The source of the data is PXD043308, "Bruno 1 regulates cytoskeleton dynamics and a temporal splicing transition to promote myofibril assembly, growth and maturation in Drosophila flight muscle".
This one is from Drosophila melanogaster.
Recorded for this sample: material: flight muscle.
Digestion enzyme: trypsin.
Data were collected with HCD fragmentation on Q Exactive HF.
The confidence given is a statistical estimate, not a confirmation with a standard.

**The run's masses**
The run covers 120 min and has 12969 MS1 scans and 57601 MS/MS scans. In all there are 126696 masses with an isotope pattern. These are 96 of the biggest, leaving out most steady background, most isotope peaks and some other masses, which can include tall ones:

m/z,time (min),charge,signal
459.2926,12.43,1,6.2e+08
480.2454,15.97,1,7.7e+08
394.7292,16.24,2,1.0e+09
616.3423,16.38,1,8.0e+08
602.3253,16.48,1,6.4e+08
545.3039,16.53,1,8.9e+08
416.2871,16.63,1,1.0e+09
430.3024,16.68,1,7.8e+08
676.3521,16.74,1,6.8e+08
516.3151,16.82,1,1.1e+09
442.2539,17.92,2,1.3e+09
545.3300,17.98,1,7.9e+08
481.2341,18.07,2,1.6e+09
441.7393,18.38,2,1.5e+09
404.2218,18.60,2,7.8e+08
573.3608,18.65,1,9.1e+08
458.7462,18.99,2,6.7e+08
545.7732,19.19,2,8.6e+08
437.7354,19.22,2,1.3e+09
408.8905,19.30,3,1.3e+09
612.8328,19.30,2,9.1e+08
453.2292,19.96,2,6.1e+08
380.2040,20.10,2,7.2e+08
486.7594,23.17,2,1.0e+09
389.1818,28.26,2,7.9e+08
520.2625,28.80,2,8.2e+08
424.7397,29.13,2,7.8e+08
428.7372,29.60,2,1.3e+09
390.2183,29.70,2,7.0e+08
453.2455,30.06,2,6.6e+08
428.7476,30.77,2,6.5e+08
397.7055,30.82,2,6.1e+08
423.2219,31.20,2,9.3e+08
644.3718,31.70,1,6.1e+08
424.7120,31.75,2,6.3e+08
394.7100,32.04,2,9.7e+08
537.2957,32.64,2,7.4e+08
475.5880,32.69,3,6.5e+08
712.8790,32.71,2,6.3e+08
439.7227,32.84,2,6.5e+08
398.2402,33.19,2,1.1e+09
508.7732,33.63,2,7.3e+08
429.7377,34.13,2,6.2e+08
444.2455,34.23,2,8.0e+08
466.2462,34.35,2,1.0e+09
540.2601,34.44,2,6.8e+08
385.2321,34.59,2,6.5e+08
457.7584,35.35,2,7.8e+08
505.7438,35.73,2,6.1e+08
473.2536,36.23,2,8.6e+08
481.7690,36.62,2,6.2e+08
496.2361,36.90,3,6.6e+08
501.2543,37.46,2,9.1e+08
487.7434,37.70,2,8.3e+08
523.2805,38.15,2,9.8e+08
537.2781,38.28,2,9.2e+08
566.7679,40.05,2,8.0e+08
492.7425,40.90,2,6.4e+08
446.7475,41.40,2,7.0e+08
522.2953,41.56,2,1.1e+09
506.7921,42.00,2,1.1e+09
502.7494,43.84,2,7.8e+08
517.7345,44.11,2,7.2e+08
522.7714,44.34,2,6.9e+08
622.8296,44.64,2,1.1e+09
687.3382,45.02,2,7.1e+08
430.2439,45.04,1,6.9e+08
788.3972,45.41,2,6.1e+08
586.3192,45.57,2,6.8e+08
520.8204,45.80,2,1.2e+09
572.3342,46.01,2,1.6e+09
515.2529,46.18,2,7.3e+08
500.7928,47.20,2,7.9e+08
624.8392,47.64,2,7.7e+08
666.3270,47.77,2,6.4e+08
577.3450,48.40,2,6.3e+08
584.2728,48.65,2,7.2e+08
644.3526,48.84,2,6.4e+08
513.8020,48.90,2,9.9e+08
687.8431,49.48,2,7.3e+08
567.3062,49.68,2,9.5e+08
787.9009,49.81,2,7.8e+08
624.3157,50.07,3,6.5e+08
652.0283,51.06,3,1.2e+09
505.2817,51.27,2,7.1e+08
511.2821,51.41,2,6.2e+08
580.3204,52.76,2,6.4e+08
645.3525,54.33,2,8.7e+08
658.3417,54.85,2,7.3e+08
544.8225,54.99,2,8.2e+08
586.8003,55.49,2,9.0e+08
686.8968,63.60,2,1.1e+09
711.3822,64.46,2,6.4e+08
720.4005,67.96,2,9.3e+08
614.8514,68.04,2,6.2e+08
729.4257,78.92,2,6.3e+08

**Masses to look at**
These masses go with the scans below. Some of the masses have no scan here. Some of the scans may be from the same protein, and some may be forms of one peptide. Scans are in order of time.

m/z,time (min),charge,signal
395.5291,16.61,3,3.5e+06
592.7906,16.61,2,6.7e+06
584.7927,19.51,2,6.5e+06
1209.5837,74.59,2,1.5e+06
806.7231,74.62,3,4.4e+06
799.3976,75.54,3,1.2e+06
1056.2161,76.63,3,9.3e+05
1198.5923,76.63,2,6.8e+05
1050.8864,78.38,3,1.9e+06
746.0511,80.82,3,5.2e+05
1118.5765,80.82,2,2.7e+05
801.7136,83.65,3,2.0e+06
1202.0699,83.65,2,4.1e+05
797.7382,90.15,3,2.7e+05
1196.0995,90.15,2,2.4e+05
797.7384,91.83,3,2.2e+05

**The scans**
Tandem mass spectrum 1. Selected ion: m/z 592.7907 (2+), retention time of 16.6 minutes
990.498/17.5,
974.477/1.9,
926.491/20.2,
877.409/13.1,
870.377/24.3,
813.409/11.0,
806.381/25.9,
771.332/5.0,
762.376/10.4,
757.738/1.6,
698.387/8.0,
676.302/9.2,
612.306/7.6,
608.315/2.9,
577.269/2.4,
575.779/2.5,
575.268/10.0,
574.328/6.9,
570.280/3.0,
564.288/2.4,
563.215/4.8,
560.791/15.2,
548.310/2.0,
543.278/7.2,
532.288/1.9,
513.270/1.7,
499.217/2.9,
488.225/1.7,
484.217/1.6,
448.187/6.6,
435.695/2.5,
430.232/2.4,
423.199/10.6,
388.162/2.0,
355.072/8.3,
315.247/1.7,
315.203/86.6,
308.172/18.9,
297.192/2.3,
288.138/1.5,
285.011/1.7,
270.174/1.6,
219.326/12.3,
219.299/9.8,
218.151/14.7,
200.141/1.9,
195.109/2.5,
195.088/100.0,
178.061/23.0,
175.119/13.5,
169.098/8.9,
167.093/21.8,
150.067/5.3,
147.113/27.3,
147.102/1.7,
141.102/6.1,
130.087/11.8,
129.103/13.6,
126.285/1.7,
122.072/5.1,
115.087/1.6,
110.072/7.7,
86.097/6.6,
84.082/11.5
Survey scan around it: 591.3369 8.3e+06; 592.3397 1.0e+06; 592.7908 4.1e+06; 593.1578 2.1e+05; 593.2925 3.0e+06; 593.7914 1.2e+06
Fragment ions: 195.09 is b2, 315.20 is y3, 147.11 is y1, 806.38 is b7-CH4SO, 870.38 is b7, 167.09 is a2, 926.49 is y8-CH4SO, 308.17 is b3, 990.50 is y8, 560.79 is precursor-CH4SO²⁺, 218.15 is y2, 129.10 is y1-H2O, 877.41 is y7, 130.09 is y1-NH3, 84.08 is imm(K-NH3), 813.41 is y7-CH4SO, 423.20 is b4, 762.38 is y6, 169.10 is int PA, 698.39 is y6-CH4SO, 110.07 is imm(H), 448.19 is int DK[Carbamidomethyl]M[Oxidation], 86.10 is imm(L/I), 141.10 is int PA-CO, 563.22 is int DK[Carbamidomethyl]M[Oxidation]D, 608.32 is b5, 435.70 is b7²⁺, 430.23 is y4, 564.29 is y9²⁺, 577.27 is y5, 297.19 is y3-H2O, 974.48 is b9-CH4SO, 200.14 is y2-H2O, 513.27 is y5-CH4SO, 484.22 is b8²⁺
Candidate sequences:
1. GHLDK[Carbamidomethyl]M[Oxidation]DPAK (prob. 90%)
Source protein: ATP synthase subunit alpha, mitochondrial (blw, P35381)

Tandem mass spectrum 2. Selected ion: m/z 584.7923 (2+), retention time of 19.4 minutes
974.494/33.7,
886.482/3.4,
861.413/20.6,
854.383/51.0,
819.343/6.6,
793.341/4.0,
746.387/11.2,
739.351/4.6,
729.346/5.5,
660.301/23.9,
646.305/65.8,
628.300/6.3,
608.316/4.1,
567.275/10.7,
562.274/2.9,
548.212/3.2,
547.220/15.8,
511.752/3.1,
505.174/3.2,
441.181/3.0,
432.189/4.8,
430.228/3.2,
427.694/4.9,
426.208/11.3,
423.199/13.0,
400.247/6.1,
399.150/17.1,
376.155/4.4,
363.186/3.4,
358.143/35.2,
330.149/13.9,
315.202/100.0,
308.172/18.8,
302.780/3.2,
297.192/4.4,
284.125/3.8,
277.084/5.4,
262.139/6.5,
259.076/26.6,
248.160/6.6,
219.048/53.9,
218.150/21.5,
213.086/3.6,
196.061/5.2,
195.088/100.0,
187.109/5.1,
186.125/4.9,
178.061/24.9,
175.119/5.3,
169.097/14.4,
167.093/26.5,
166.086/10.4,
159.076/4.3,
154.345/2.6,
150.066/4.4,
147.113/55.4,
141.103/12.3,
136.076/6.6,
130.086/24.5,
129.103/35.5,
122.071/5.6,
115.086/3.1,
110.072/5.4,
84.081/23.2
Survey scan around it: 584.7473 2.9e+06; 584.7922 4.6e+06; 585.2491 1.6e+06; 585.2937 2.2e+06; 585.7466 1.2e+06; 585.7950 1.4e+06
Compared with scan 1, this peptide measures about 16.00 Da lighter. The peaks in common include scan 1's b2, b3, b4, b5, y1, y2, y3 and y4. Shifted by that mass, divided by the ion's charge: that scan's b7 to 854.38, b7²⁺ to 427.69, y6 to 746.39, y7 to 861.41, y8 to 974.49.
Fragment ions: 195.09 is b2, 315.20 is y3, 147.11 is y1, 854.38 is b7, 129.10 is y1-H2O, 974.49 is y8, 167.09 is a2, 130.09 is y1-NH3, 84.08 is imm(K-NH3), 218.15 is y2, 861.41 is y7, 308.17 is b3, 547.22 is int DK[Carbamidomethyl]MD, 169.10 is int PA, 423.20 is b4, 141.10 is int PA-CO, 746.39 is y6, 110.07 is imm(H), 427.69 is b7²⁺, 432.19 is int DK[Carbamidomethyl]M, 739.35 is b6, 297.19 is y3-H2O, 608.32 is b5, 284.13 is int DPA, 213.09 is int DP, 430.23 is y4
Candidate sequences:
1. GHLDK[Carbamidomethyl]MDPAK (prob. 75%)
Source protein: ATP synthase subunit alpha, mitochondrial (blw, P35381), if the peptide is right

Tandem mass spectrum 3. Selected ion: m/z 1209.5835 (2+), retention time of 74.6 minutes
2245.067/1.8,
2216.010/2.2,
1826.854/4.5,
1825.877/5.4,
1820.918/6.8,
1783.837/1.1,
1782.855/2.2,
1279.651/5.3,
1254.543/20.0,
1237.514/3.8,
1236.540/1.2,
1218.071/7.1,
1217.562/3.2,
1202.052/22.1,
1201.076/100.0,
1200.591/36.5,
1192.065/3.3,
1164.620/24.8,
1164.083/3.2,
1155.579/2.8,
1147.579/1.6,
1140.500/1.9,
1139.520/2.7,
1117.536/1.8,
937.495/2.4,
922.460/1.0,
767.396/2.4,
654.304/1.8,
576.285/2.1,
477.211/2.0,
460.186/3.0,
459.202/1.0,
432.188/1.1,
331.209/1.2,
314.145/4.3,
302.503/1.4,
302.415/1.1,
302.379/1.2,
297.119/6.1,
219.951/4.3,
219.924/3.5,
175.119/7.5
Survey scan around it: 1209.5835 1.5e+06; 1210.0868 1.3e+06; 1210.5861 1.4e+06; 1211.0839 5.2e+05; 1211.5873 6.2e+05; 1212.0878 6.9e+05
Fragment ions: 1201.08 is precursor-NH3²⁺, 1164.62 is y10, 1254.54 is b11, 175.12 is y1, 297.12 is b3-NH3, 1825.88 is y16-NH3, 1279.65 is y11, 314.15 is b3, 1237.51 is b11-NH3, 460.19 is b4-NH3, 1139.52 is b10, 767.40 is y6, 937.50 is y8, 576.29 is b5, 477.21 is b4, 654.30 is y5, 331.21 is y3, 1236.54 is b11-H2O, 459.20 is b4-H2O
Candidate sequences:
1. QGQYVPMAIEDQVAVIYC[Carbamidomethyl]GVR + a sodium ion in place of a proton (+21.982 Da) (site open) (prob. 90%)
Source protein: ATP synthase subunit alpha, mitochondrial (blw, P35381)

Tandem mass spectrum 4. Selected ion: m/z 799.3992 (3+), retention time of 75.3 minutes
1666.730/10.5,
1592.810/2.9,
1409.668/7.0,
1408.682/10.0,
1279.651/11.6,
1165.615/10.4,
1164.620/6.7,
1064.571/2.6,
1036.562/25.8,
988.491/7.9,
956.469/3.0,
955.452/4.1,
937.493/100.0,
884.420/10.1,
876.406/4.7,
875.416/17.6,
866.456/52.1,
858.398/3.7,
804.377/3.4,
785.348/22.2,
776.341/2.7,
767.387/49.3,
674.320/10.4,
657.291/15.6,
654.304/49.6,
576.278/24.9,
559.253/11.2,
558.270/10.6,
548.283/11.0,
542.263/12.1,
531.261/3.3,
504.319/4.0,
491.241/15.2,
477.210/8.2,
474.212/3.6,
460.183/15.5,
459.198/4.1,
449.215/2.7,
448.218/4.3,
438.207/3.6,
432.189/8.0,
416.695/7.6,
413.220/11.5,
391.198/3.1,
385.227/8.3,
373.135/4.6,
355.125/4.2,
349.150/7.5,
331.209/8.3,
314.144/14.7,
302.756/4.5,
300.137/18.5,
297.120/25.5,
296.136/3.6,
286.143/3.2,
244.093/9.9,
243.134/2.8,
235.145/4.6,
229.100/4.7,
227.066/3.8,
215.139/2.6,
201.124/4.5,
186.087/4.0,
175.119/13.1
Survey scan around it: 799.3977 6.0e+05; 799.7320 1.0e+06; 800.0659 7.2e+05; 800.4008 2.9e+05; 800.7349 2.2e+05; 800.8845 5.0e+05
Compared with scan 3, the neutral mass is about 21.98 Da lighter. The peaks in common include scan 3's b5, y1, y3, y5, y6, y8, y10 and y11.
Fragment ions: 937.49 is y8, 866.46 is y7, 654.30 is y5, 767.39 is y6, 1036.56 is y9, 297.12 is b3-NH3, 576.28 is b5, 300.14 is int PMA, 875.42 is b8, 657.29 is int PMAIED, 460.18 is b4-NH3, 491.24 is y4, 314.14 is b3, 175.12 is y1, 542.26 is int PMAIE, 1279.65 is y11, 413.22 is int PMAI, 559.25 is b5-NH3, 548.28 is a5, 558.27 is b5-H2O, 1408.68 is y12, 244.09 is int DQ, 331.21 is y3, 477.21 is b4, 988.49 is b9, 349.15 is int GQY, 1164.62 is y10, 229.10 is int PM, 373.14 is int EDQ, 448.22 is int GQYV, 355.13 is int EDQ-H2O, 459.20 is b4-H2O, 186.09 is b2, 474.21 is y4-NH3, 296.14 is b3-H2O, 804.38 is b7, 391.20 is int QYV, 1592.81 is y14, 243.13 is int IE, 449.22 is a4, 215.14 is int IE-CO
Candidate sequences:
1. QGQYVPMAIEDQVAVIYC[Carbamidomethyl]GVR (prob. 99%)
Source protein: ATP synthase subunit alpha, mitochondrial (blw, P35381)

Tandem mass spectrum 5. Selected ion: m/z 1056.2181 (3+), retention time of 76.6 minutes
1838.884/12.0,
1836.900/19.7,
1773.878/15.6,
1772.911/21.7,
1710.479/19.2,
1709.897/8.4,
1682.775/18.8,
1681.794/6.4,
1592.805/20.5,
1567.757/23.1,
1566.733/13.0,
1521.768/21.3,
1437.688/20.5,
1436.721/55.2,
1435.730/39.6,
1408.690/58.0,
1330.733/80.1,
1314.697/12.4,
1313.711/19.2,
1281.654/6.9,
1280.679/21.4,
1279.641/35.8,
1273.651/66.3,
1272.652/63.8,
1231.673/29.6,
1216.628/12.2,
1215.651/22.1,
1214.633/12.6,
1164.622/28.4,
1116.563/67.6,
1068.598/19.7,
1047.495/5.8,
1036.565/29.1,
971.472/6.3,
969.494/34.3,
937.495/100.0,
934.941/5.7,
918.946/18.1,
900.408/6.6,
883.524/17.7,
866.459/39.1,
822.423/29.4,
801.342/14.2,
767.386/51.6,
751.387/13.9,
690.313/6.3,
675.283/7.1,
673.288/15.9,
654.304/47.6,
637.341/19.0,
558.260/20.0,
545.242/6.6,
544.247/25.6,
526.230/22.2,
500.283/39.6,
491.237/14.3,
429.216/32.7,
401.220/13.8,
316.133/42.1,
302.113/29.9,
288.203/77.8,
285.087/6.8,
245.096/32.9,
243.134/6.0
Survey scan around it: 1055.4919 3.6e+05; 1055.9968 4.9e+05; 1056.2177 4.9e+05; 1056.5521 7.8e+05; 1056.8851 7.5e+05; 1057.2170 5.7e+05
Compared with scan 4, the neutral mass is about 770.46 Da heavier. The peaks in common include that scan's y6, y7, y8, y9, y10, y11, y12 and y14.
Fragment ions: 937.50 is y8, 1330.73 is b11, 1408.69 is y12, 767.39 is y6, 654.30 is y5, 316.13 is int PM[Oxidation]A, 866.46 is y7, 1279.64 is y11, 429.22 is int PM[Oxidation]AI, 1231.67 is b10, 1036.57 is y9, 1164.62 is y10, 1772.91 is y16-CH4SO, 1521.77 is y13, 1592.81 is y14, 558.26 is int PM[Oxidation]AIE, 1836.90 is y16, 1068.60 is b9, 1313.71 is b11-NH3, 918.95 is y16²⁺, 883.52 is b7, 673.29 is int PM[Oxidation]AIED, 491.24 is y4, 1214.63 is b10-NH3
Candidate sequences:
1. LTELLK[Carbamidomethyl]QGQYVPM[Oxidation]AIEDQVAVIYC[Carbamidomethyl]GVR (prob. 60%)
2. LTE[Carbamidomethyl]LLKQGQYVPM[Oxidation]AIEDQVAVIYC[Carbamidomethyl]GVR (prob. 5%)
Source protein: ATP synthase subunit alpha, mitochondrial (blw, P35381), if the peptide is right

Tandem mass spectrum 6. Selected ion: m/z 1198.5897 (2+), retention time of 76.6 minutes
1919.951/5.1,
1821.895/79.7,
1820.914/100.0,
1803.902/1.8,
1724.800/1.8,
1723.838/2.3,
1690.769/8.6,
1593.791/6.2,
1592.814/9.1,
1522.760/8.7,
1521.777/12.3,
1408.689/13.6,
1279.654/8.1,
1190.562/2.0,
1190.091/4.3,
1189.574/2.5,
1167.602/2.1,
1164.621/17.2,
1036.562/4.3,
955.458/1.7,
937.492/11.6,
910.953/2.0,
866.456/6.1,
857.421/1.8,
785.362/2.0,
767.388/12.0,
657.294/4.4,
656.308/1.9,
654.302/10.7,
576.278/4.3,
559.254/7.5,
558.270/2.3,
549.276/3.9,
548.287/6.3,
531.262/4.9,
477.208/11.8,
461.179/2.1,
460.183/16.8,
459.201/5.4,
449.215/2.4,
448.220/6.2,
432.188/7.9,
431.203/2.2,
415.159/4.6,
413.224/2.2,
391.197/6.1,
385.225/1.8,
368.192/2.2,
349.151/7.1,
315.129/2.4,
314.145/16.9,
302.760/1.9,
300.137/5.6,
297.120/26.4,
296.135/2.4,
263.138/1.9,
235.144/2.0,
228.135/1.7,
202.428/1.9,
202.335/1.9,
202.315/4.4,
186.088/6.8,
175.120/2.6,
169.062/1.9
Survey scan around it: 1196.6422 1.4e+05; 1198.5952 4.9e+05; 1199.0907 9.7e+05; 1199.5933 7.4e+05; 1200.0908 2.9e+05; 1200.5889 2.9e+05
Same neutral mass as scan 4, at another charge. Shared peaks include that scan's y6, y7, y8, y9, y10, y11, y12 and y14.
Fragment ions: 1820.91 is y16, 297.12 is b3-NH3, 1164.62 is y10, 314.15 is b3, 460.18 is b4-NH3, 1408.69 is y12, 1521.78 is y13, 767.39 is y6, 477.21 is b4, 937.49 is y8, 654.30 is y5, 1592.81 is y14, 1279.65 is y11, 559.25 is b5-NH3, 349.15 is int GQY, 186.09 is b2, 548.29 is a5, 448.22 is int GQYV, 391.20 is int QYV, 866.46 is y7, 300.14 is int PMA, 459.20 is b4-H2O, 1919.95 is y17, 657.29 is int PMAIED, 1036.56 is y9, 1190.09 is precursor-NH3²⁺, 576.28 is b5, 175.12 is y1, 1189.57 is precursor-H2O²⁺, 296.14 is b3-H2O, 449.22 is a4, 558.27 is b5-H2O, 1723.84 is y15, 413.22 is int PMAI, 910.95 is y16²⁺, 235.14 is int YV-CO, 656.31 is b6-NH3, 169.06 is b2-NH3, 263.14 is int YV, 228.14 is int QV
Candidate sequences:
1. QGQYVPMAIEDQVAVIYC[Carbamidomethyl]GVR (prob. 99%)
Source protein: ATP synthase subunit alpha, mitochondrial (blw, P35381)

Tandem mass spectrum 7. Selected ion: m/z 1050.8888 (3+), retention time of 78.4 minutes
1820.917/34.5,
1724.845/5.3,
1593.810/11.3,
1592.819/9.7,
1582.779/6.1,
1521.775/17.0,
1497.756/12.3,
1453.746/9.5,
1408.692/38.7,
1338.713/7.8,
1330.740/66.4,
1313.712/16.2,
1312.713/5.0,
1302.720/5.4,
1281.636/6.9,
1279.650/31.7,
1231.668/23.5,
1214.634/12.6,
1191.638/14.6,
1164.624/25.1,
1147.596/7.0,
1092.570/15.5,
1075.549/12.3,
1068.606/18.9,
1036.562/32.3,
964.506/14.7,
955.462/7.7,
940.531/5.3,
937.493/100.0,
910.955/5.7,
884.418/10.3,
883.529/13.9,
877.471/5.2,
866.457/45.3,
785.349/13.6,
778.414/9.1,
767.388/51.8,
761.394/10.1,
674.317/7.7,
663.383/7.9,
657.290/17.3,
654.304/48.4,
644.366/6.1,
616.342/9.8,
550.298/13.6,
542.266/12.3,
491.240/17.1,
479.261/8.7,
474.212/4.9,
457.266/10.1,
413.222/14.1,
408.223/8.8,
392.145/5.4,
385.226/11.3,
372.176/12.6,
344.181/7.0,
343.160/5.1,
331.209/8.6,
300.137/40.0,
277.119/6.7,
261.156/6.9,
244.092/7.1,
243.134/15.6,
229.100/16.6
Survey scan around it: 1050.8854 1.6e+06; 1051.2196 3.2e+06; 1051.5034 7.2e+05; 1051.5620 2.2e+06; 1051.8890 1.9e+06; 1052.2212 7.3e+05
Compared with scan 4, this peptide measures about 754.47 Da heavier. The peaks in common include that scan's y6, y7, y8, y9, y10, y11, y12 and y14. Moved by the same mass: scan 4's b3 to 1068.61 (b9 here), b4 to 1231.67 (b10 here), b5 to 1330.74 (b11 here).
Fragment ions: 937.49 is y8, 1330.74 is b11, 767.39 is y6, 654.30 is y5, 866.46 is y7, 300.14 is int PMA, 1408.69 is y12, 1820.92 is y16, 1036.56 is y9, 1279.65 is y11, 1164.62 is y10, 1231.67 is b10, 1068.61 is b9, 657.29 is int PMAIED, 491.24 is y4, 1521.78 is y13, 229.10 is int PM, 1313.71 is b11-NH3, 243.13 is int EL, 413.22 is int PMAI, 883.53 is b7, 1214.63 is b10-NH3, 542.27 is int PMAIE, 1593.81 is y14 isotope, 457.27 is b4, 761.39 is y13²⁺, 616.34 is b10²⁺, 1592.82 is y14, 331.21 is y3, 244.09 is int DQ, 1147.60 is y10-NH3, 344.18 is b3, 910.96 is y16²⁺, 343.16 is int DQV, 474.21 is y4-NH3
Candidate sequences:
1. LTELLK[Carbamidomethyl]QGQYVPMAIEDQVAVIYC[Carbamidomethyl]GVR (prob. 70%)
Source protein: ATP synthase subunit alpha, mitochondrial (blw, P35381), if the peptide is right

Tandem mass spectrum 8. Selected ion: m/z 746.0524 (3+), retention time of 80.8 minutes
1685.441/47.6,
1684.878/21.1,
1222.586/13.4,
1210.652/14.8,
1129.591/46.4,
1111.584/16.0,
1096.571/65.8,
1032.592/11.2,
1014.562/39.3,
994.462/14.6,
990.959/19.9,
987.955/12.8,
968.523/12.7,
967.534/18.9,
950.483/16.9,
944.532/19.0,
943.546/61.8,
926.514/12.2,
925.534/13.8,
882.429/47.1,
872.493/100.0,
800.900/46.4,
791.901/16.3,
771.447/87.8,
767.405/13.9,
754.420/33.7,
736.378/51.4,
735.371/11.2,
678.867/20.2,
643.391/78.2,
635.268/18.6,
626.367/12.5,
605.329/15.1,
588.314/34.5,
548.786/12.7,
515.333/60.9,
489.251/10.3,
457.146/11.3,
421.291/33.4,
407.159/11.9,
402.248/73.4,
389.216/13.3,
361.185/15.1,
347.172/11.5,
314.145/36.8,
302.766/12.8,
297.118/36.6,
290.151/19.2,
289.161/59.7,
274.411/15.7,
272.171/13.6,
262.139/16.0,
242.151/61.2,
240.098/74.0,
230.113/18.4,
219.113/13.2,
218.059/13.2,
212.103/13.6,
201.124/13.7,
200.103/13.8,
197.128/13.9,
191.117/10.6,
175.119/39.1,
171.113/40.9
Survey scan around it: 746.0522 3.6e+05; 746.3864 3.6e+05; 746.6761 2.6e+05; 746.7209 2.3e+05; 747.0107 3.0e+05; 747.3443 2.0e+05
Fragment ions: 872.49 is y7, 771.45 is y6, 643.39 is y5, 402.25 is y3, 943.55 is y8, 242.15 is b3, 515.33 is y4, 289.16 is y2, 1129.59 is y10, 171.11 is b2, 1014.56 is y9, 175.12 is y1, 588.31 is b6, 754.42 is y6-NH3, 290.15 is int AAF, 230.11 is int TQ, 1111.58 is y10-H2O, 361.19 is int AAFA, 994.46 is b10, 925.53 is y8-H2O, 200.10 is int AQ, 212.10 is int TQ-H2O, 1222.59 is b12, 389.22 is b4, 219.11 is int AF, 626.37 is y5-NH3, 926.51 is y8-NH3, 407.16 is int FGSD, 347.17 is int FAQ, 735.37 is b7, 191.12 is int AF-CO
Candidate sequences:
1. VAAFAQFGSDLDAATQQLLNR (prob. 99%)
Source protein: ATP synthase subunit alpha, mitochondrial (blw, P35381)

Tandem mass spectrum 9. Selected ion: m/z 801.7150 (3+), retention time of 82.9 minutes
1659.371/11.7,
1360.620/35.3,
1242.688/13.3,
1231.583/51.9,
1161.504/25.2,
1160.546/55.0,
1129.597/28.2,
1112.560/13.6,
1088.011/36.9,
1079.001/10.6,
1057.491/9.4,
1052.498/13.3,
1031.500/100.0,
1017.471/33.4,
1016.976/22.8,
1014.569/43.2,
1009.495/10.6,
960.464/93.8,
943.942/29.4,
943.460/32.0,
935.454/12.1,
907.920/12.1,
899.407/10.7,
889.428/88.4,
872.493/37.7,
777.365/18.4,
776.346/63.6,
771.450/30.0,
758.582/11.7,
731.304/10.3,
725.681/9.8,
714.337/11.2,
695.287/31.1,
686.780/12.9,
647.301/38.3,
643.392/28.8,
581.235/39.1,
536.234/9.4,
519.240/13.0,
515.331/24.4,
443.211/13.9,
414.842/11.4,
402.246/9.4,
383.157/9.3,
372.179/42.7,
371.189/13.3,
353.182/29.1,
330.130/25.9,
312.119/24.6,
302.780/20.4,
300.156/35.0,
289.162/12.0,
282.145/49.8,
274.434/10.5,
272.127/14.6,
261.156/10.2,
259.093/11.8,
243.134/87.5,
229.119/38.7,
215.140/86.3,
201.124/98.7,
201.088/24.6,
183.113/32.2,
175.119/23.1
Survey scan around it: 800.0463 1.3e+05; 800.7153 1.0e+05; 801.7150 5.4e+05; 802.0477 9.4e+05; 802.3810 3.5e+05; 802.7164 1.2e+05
Relative to scan 8, this peptide measures about 166.99 Da heavier. The peaks in common include scan 8's y2, y3, y4, y5, y6, y7, y9 and y10.
Fragment ions: 201.12 is a2, 282.15 is b3-H2O, 1014.57 is y9, 229.12 is b2, 872.49 is y7, 1088.01 is y20²⁺, 300.16 is b3, 1017.47 is y18²⁺ isotope, 771.45 is y6, 353.18 is b4-H2O, 643.39 is y5, 1129.60 is y10, 515.33 is y4, 175.12 is y1, 1016.98 is y18²⁺, 1112.56 is y10-NH3, 371.19 is b4, 1052.50 is y19²⁺, 1242.69 is y11, 907.92 is y16²⁺, 289.16 is y2, 899.41 is y16-NH3²⁺, 1079.00 is y20-H2O²⁺, 725.68 is y20³⁺, 402.25 is y3
Candidate sequences:
1. EVAAFAQFGSDLDAATQQLLNR with a potassium ion in place of a proton (+37.956 Da); the site is not settled (prob. 90%)
Source protein: ATP synthase subunit alpha, mitochondrial (blw, P35381)

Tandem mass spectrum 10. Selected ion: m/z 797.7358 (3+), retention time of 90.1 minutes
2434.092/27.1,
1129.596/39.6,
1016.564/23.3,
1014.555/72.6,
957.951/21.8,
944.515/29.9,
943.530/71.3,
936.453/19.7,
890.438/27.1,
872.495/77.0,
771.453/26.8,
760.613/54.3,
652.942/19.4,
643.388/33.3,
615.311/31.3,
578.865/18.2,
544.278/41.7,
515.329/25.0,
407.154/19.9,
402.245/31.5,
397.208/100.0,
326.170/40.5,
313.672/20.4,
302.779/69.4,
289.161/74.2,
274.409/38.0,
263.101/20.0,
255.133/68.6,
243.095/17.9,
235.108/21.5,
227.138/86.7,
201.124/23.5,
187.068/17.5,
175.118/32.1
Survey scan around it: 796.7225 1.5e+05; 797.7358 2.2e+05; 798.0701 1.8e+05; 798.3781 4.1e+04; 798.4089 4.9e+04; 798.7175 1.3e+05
Against scan 9, this peptide measures about 11.94 Da lighter. Shared peaks include that scan's y1, y2, y3, y4, y5, y7 and y10.
Fragment ions: 397.21 is b4, 227.14 is a2, 872.50 is y7, 289.16 is y2, 943.53 is y8, 255.13 is b2, 544.28 is b5, 326.17 is b3, 1129.60 is y10, 643.39 is y5, 175.12 is y1, 402.25 is y3, 615.31 is b6, 890.44 is b8, 515.33 is y4, 407.15 is int FGSD
Candidate sequences:
1. [Delta:H(2)C(2)]-EVAAFAQFGSDLDAATQQLLNR (prob. 90%)
Source protein: ATP synthase subunit alpha, mitochondrial (blw, P35381)

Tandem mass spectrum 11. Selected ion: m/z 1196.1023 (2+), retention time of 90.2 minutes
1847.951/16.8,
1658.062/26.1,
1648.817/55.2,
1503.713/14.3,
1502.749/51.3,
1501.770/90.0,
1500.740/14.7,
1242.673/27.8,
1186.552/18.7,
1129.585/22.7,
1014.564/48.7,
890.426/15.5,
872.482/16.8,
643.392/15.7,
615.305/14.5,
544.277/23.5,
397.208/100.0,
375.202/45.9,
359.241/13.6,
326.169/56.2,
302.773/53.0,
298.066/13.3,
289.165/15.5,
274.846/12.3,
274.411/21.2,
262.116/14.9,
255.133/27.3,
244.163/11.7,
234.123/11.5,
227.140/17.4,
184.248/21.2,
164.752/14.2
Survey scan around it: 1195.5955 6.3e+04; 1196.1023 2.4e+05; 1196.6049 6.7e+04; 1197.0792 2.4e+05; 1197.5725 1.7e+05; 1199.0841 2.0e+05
Same neutral mass as scan 10, at another charge and at about the same time. Shared peaks include that scan's b4, b5, b6, b8, y2, y5, y7 and y10.
Fragment ions: 397.21 is b4, 1501.77 is y14, 326.17 is b3, 1648.82 is y15, 1014.56 is y9, 1242.67 is y11, 255.13 is b2, 544.28 is b5, 1129.59 is y10, 227.14 is a2, 872.48 is y7, 1847.95 is y17, 643.39 is y5, 289.17 is y2, 890.43 is b8, 615.31 is b6
Candidate sequences:
1. [Delta:H(2)C(2)]-EVAAFAQFGSDLDAATQQLLNR (prob. 90%)
Source protein: ATP synthase subunit alpha, mitochondrial (blw, P35381)

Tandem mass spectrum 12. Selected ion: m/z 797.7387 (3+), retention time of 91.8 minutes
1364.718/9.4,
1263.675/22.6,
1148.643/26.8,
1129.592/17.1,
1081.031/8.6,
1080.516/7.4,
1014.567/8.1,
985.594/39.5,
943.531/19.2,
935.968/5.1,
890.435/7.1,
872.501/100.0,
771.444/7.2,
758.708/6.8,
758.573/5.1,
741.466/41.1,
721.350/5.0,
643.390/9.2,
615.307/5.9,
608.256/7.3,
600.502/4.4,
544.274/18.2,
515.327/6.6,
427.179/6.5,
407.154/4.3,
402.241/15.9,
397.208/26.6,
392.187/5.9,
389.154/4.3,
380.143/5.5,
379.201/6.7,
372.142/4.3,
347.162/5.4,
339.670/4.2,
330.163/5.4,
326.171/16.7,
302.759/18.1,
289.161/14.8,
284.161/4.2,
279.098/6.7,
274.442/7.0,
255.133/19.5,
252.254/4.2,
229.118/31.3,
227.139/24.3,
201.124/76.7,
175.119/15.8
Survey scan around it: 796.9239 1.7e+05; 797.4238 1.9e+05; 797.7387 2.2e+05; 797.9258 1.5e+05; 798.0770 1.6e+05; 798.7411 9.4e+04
Same neutral mass as scan 11, at another charge, but 2 min later. Recurring here: scan 11's b5, b6, b8, y2, y5, y7, y9 and y10.
Fragment ions: 872.50 is y7, 201.12 is int DL-CO, 229.12 is int DL, 397.21 is b4, 227.14 is a2, 255.13 is b2, 943.53 is y8, 544.27 is b5, 1129.59 is y10, 326.17 is b3, 402.24 is y3, 175.12 is y1, 289.16 is y2, 643.39 is y5, 1014.57 is y9, 771.44 is y6, 890.44 is b8, 379.20 is b4-H2O, 515.33 is y4, 615.31 is b6, 407.15 is int FGSD
Candidate sequences:
1. [Delta:H(2)C(2)]-EVAAFAQFGSDLDAATQQLLNR (prob. 90%)
Source protein: ATP synthase subunit alpha, mitochondrial (blw, P35381)

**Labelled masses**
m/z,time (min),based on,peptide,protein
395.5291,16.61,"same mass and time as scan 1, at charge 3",GHLDK[Carbamidomethyl]M[Oxidation]DPAK,blw
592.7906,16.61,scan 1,GHLDK[Carbamidomethyl]M[Oxidation]DPAK,blw
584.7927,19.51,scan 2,GHLDK[Carbamidomethyl]MDPAK (uncertain),"blw, if the peptide is right"
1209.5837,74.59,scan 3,"QGQYVPMAIEDQVAVIYC[Carbamidomethyl]GVR, carrying a sodium ion in place of a proton (+21.982 Da) at an undetermined site",blw
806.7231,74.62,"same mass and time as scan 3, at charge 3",QGQYVPMAIEDQVAVIYC[Carbamidomethyl]GVR with a sodium ion in place of a proton (+21.982 Da); the site is not settled,blw
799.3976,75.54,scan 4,QGQYVPMAIEDQVAVIYC[Carbamidomethyl]GVR,blw
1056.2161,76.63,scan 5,LTELLK[Carbamidomethyl]QGQYVPM[Oxidation]AIEDQVAVIYC[Carbamidomethyl]GVR (uncertain),"blw, if the peptide is right"
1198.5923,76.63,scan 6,QGQYVPMAIEDQVAVIYC[Carbamidomethyl]GVR,blw
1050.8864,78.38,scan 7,LTELLK[Carbamidomethyl]QGQYVPMAIEDQVAVIYC[Carbamidomethyl]GVR (uncertain),"blw, if the peptide is right"
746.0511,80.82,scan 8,VAAFAQFGSDLDAATQQLLNR,blw
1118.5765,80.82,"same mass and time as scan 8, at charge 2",VAAFAQFGSDLDAATQQLLNR,blw
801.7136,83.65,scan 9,EVAAFAQFGSDLDAATQQLLNR with a potassium ion in place of a proton (+37.956 Da); the site is not settled,blw
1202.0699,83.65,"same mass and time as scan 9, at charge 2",EVAAFAQFGSDLDAATQQLLNR with a potassium ion in place of a proton (+37.956 Da) (unlocalised),blw
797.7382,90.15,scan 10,[Delta:H(2)C(2)]-EVAAFAQFGSDLDAATQQLLNR,blw
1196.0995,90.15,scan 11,[Delta:H(2)C(2)]-EVAAFAQFGSDLDAATQQLLNR,blw
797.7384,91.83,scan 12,[Delta:H(2)C(2)]-EVAAFAQFGSDLDAATQQLLNR,blw

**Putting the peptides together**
- Scans 1, 3, 4, 6, 8, 9, 10, 11 and 12: 4 peptides of ATP synthase subunit alpha, mitochondrial (blw, P35381). These scans cover residues 441-462 and 472-502 of its 552 residues. Scans 2, 5 and 7 may belong here too.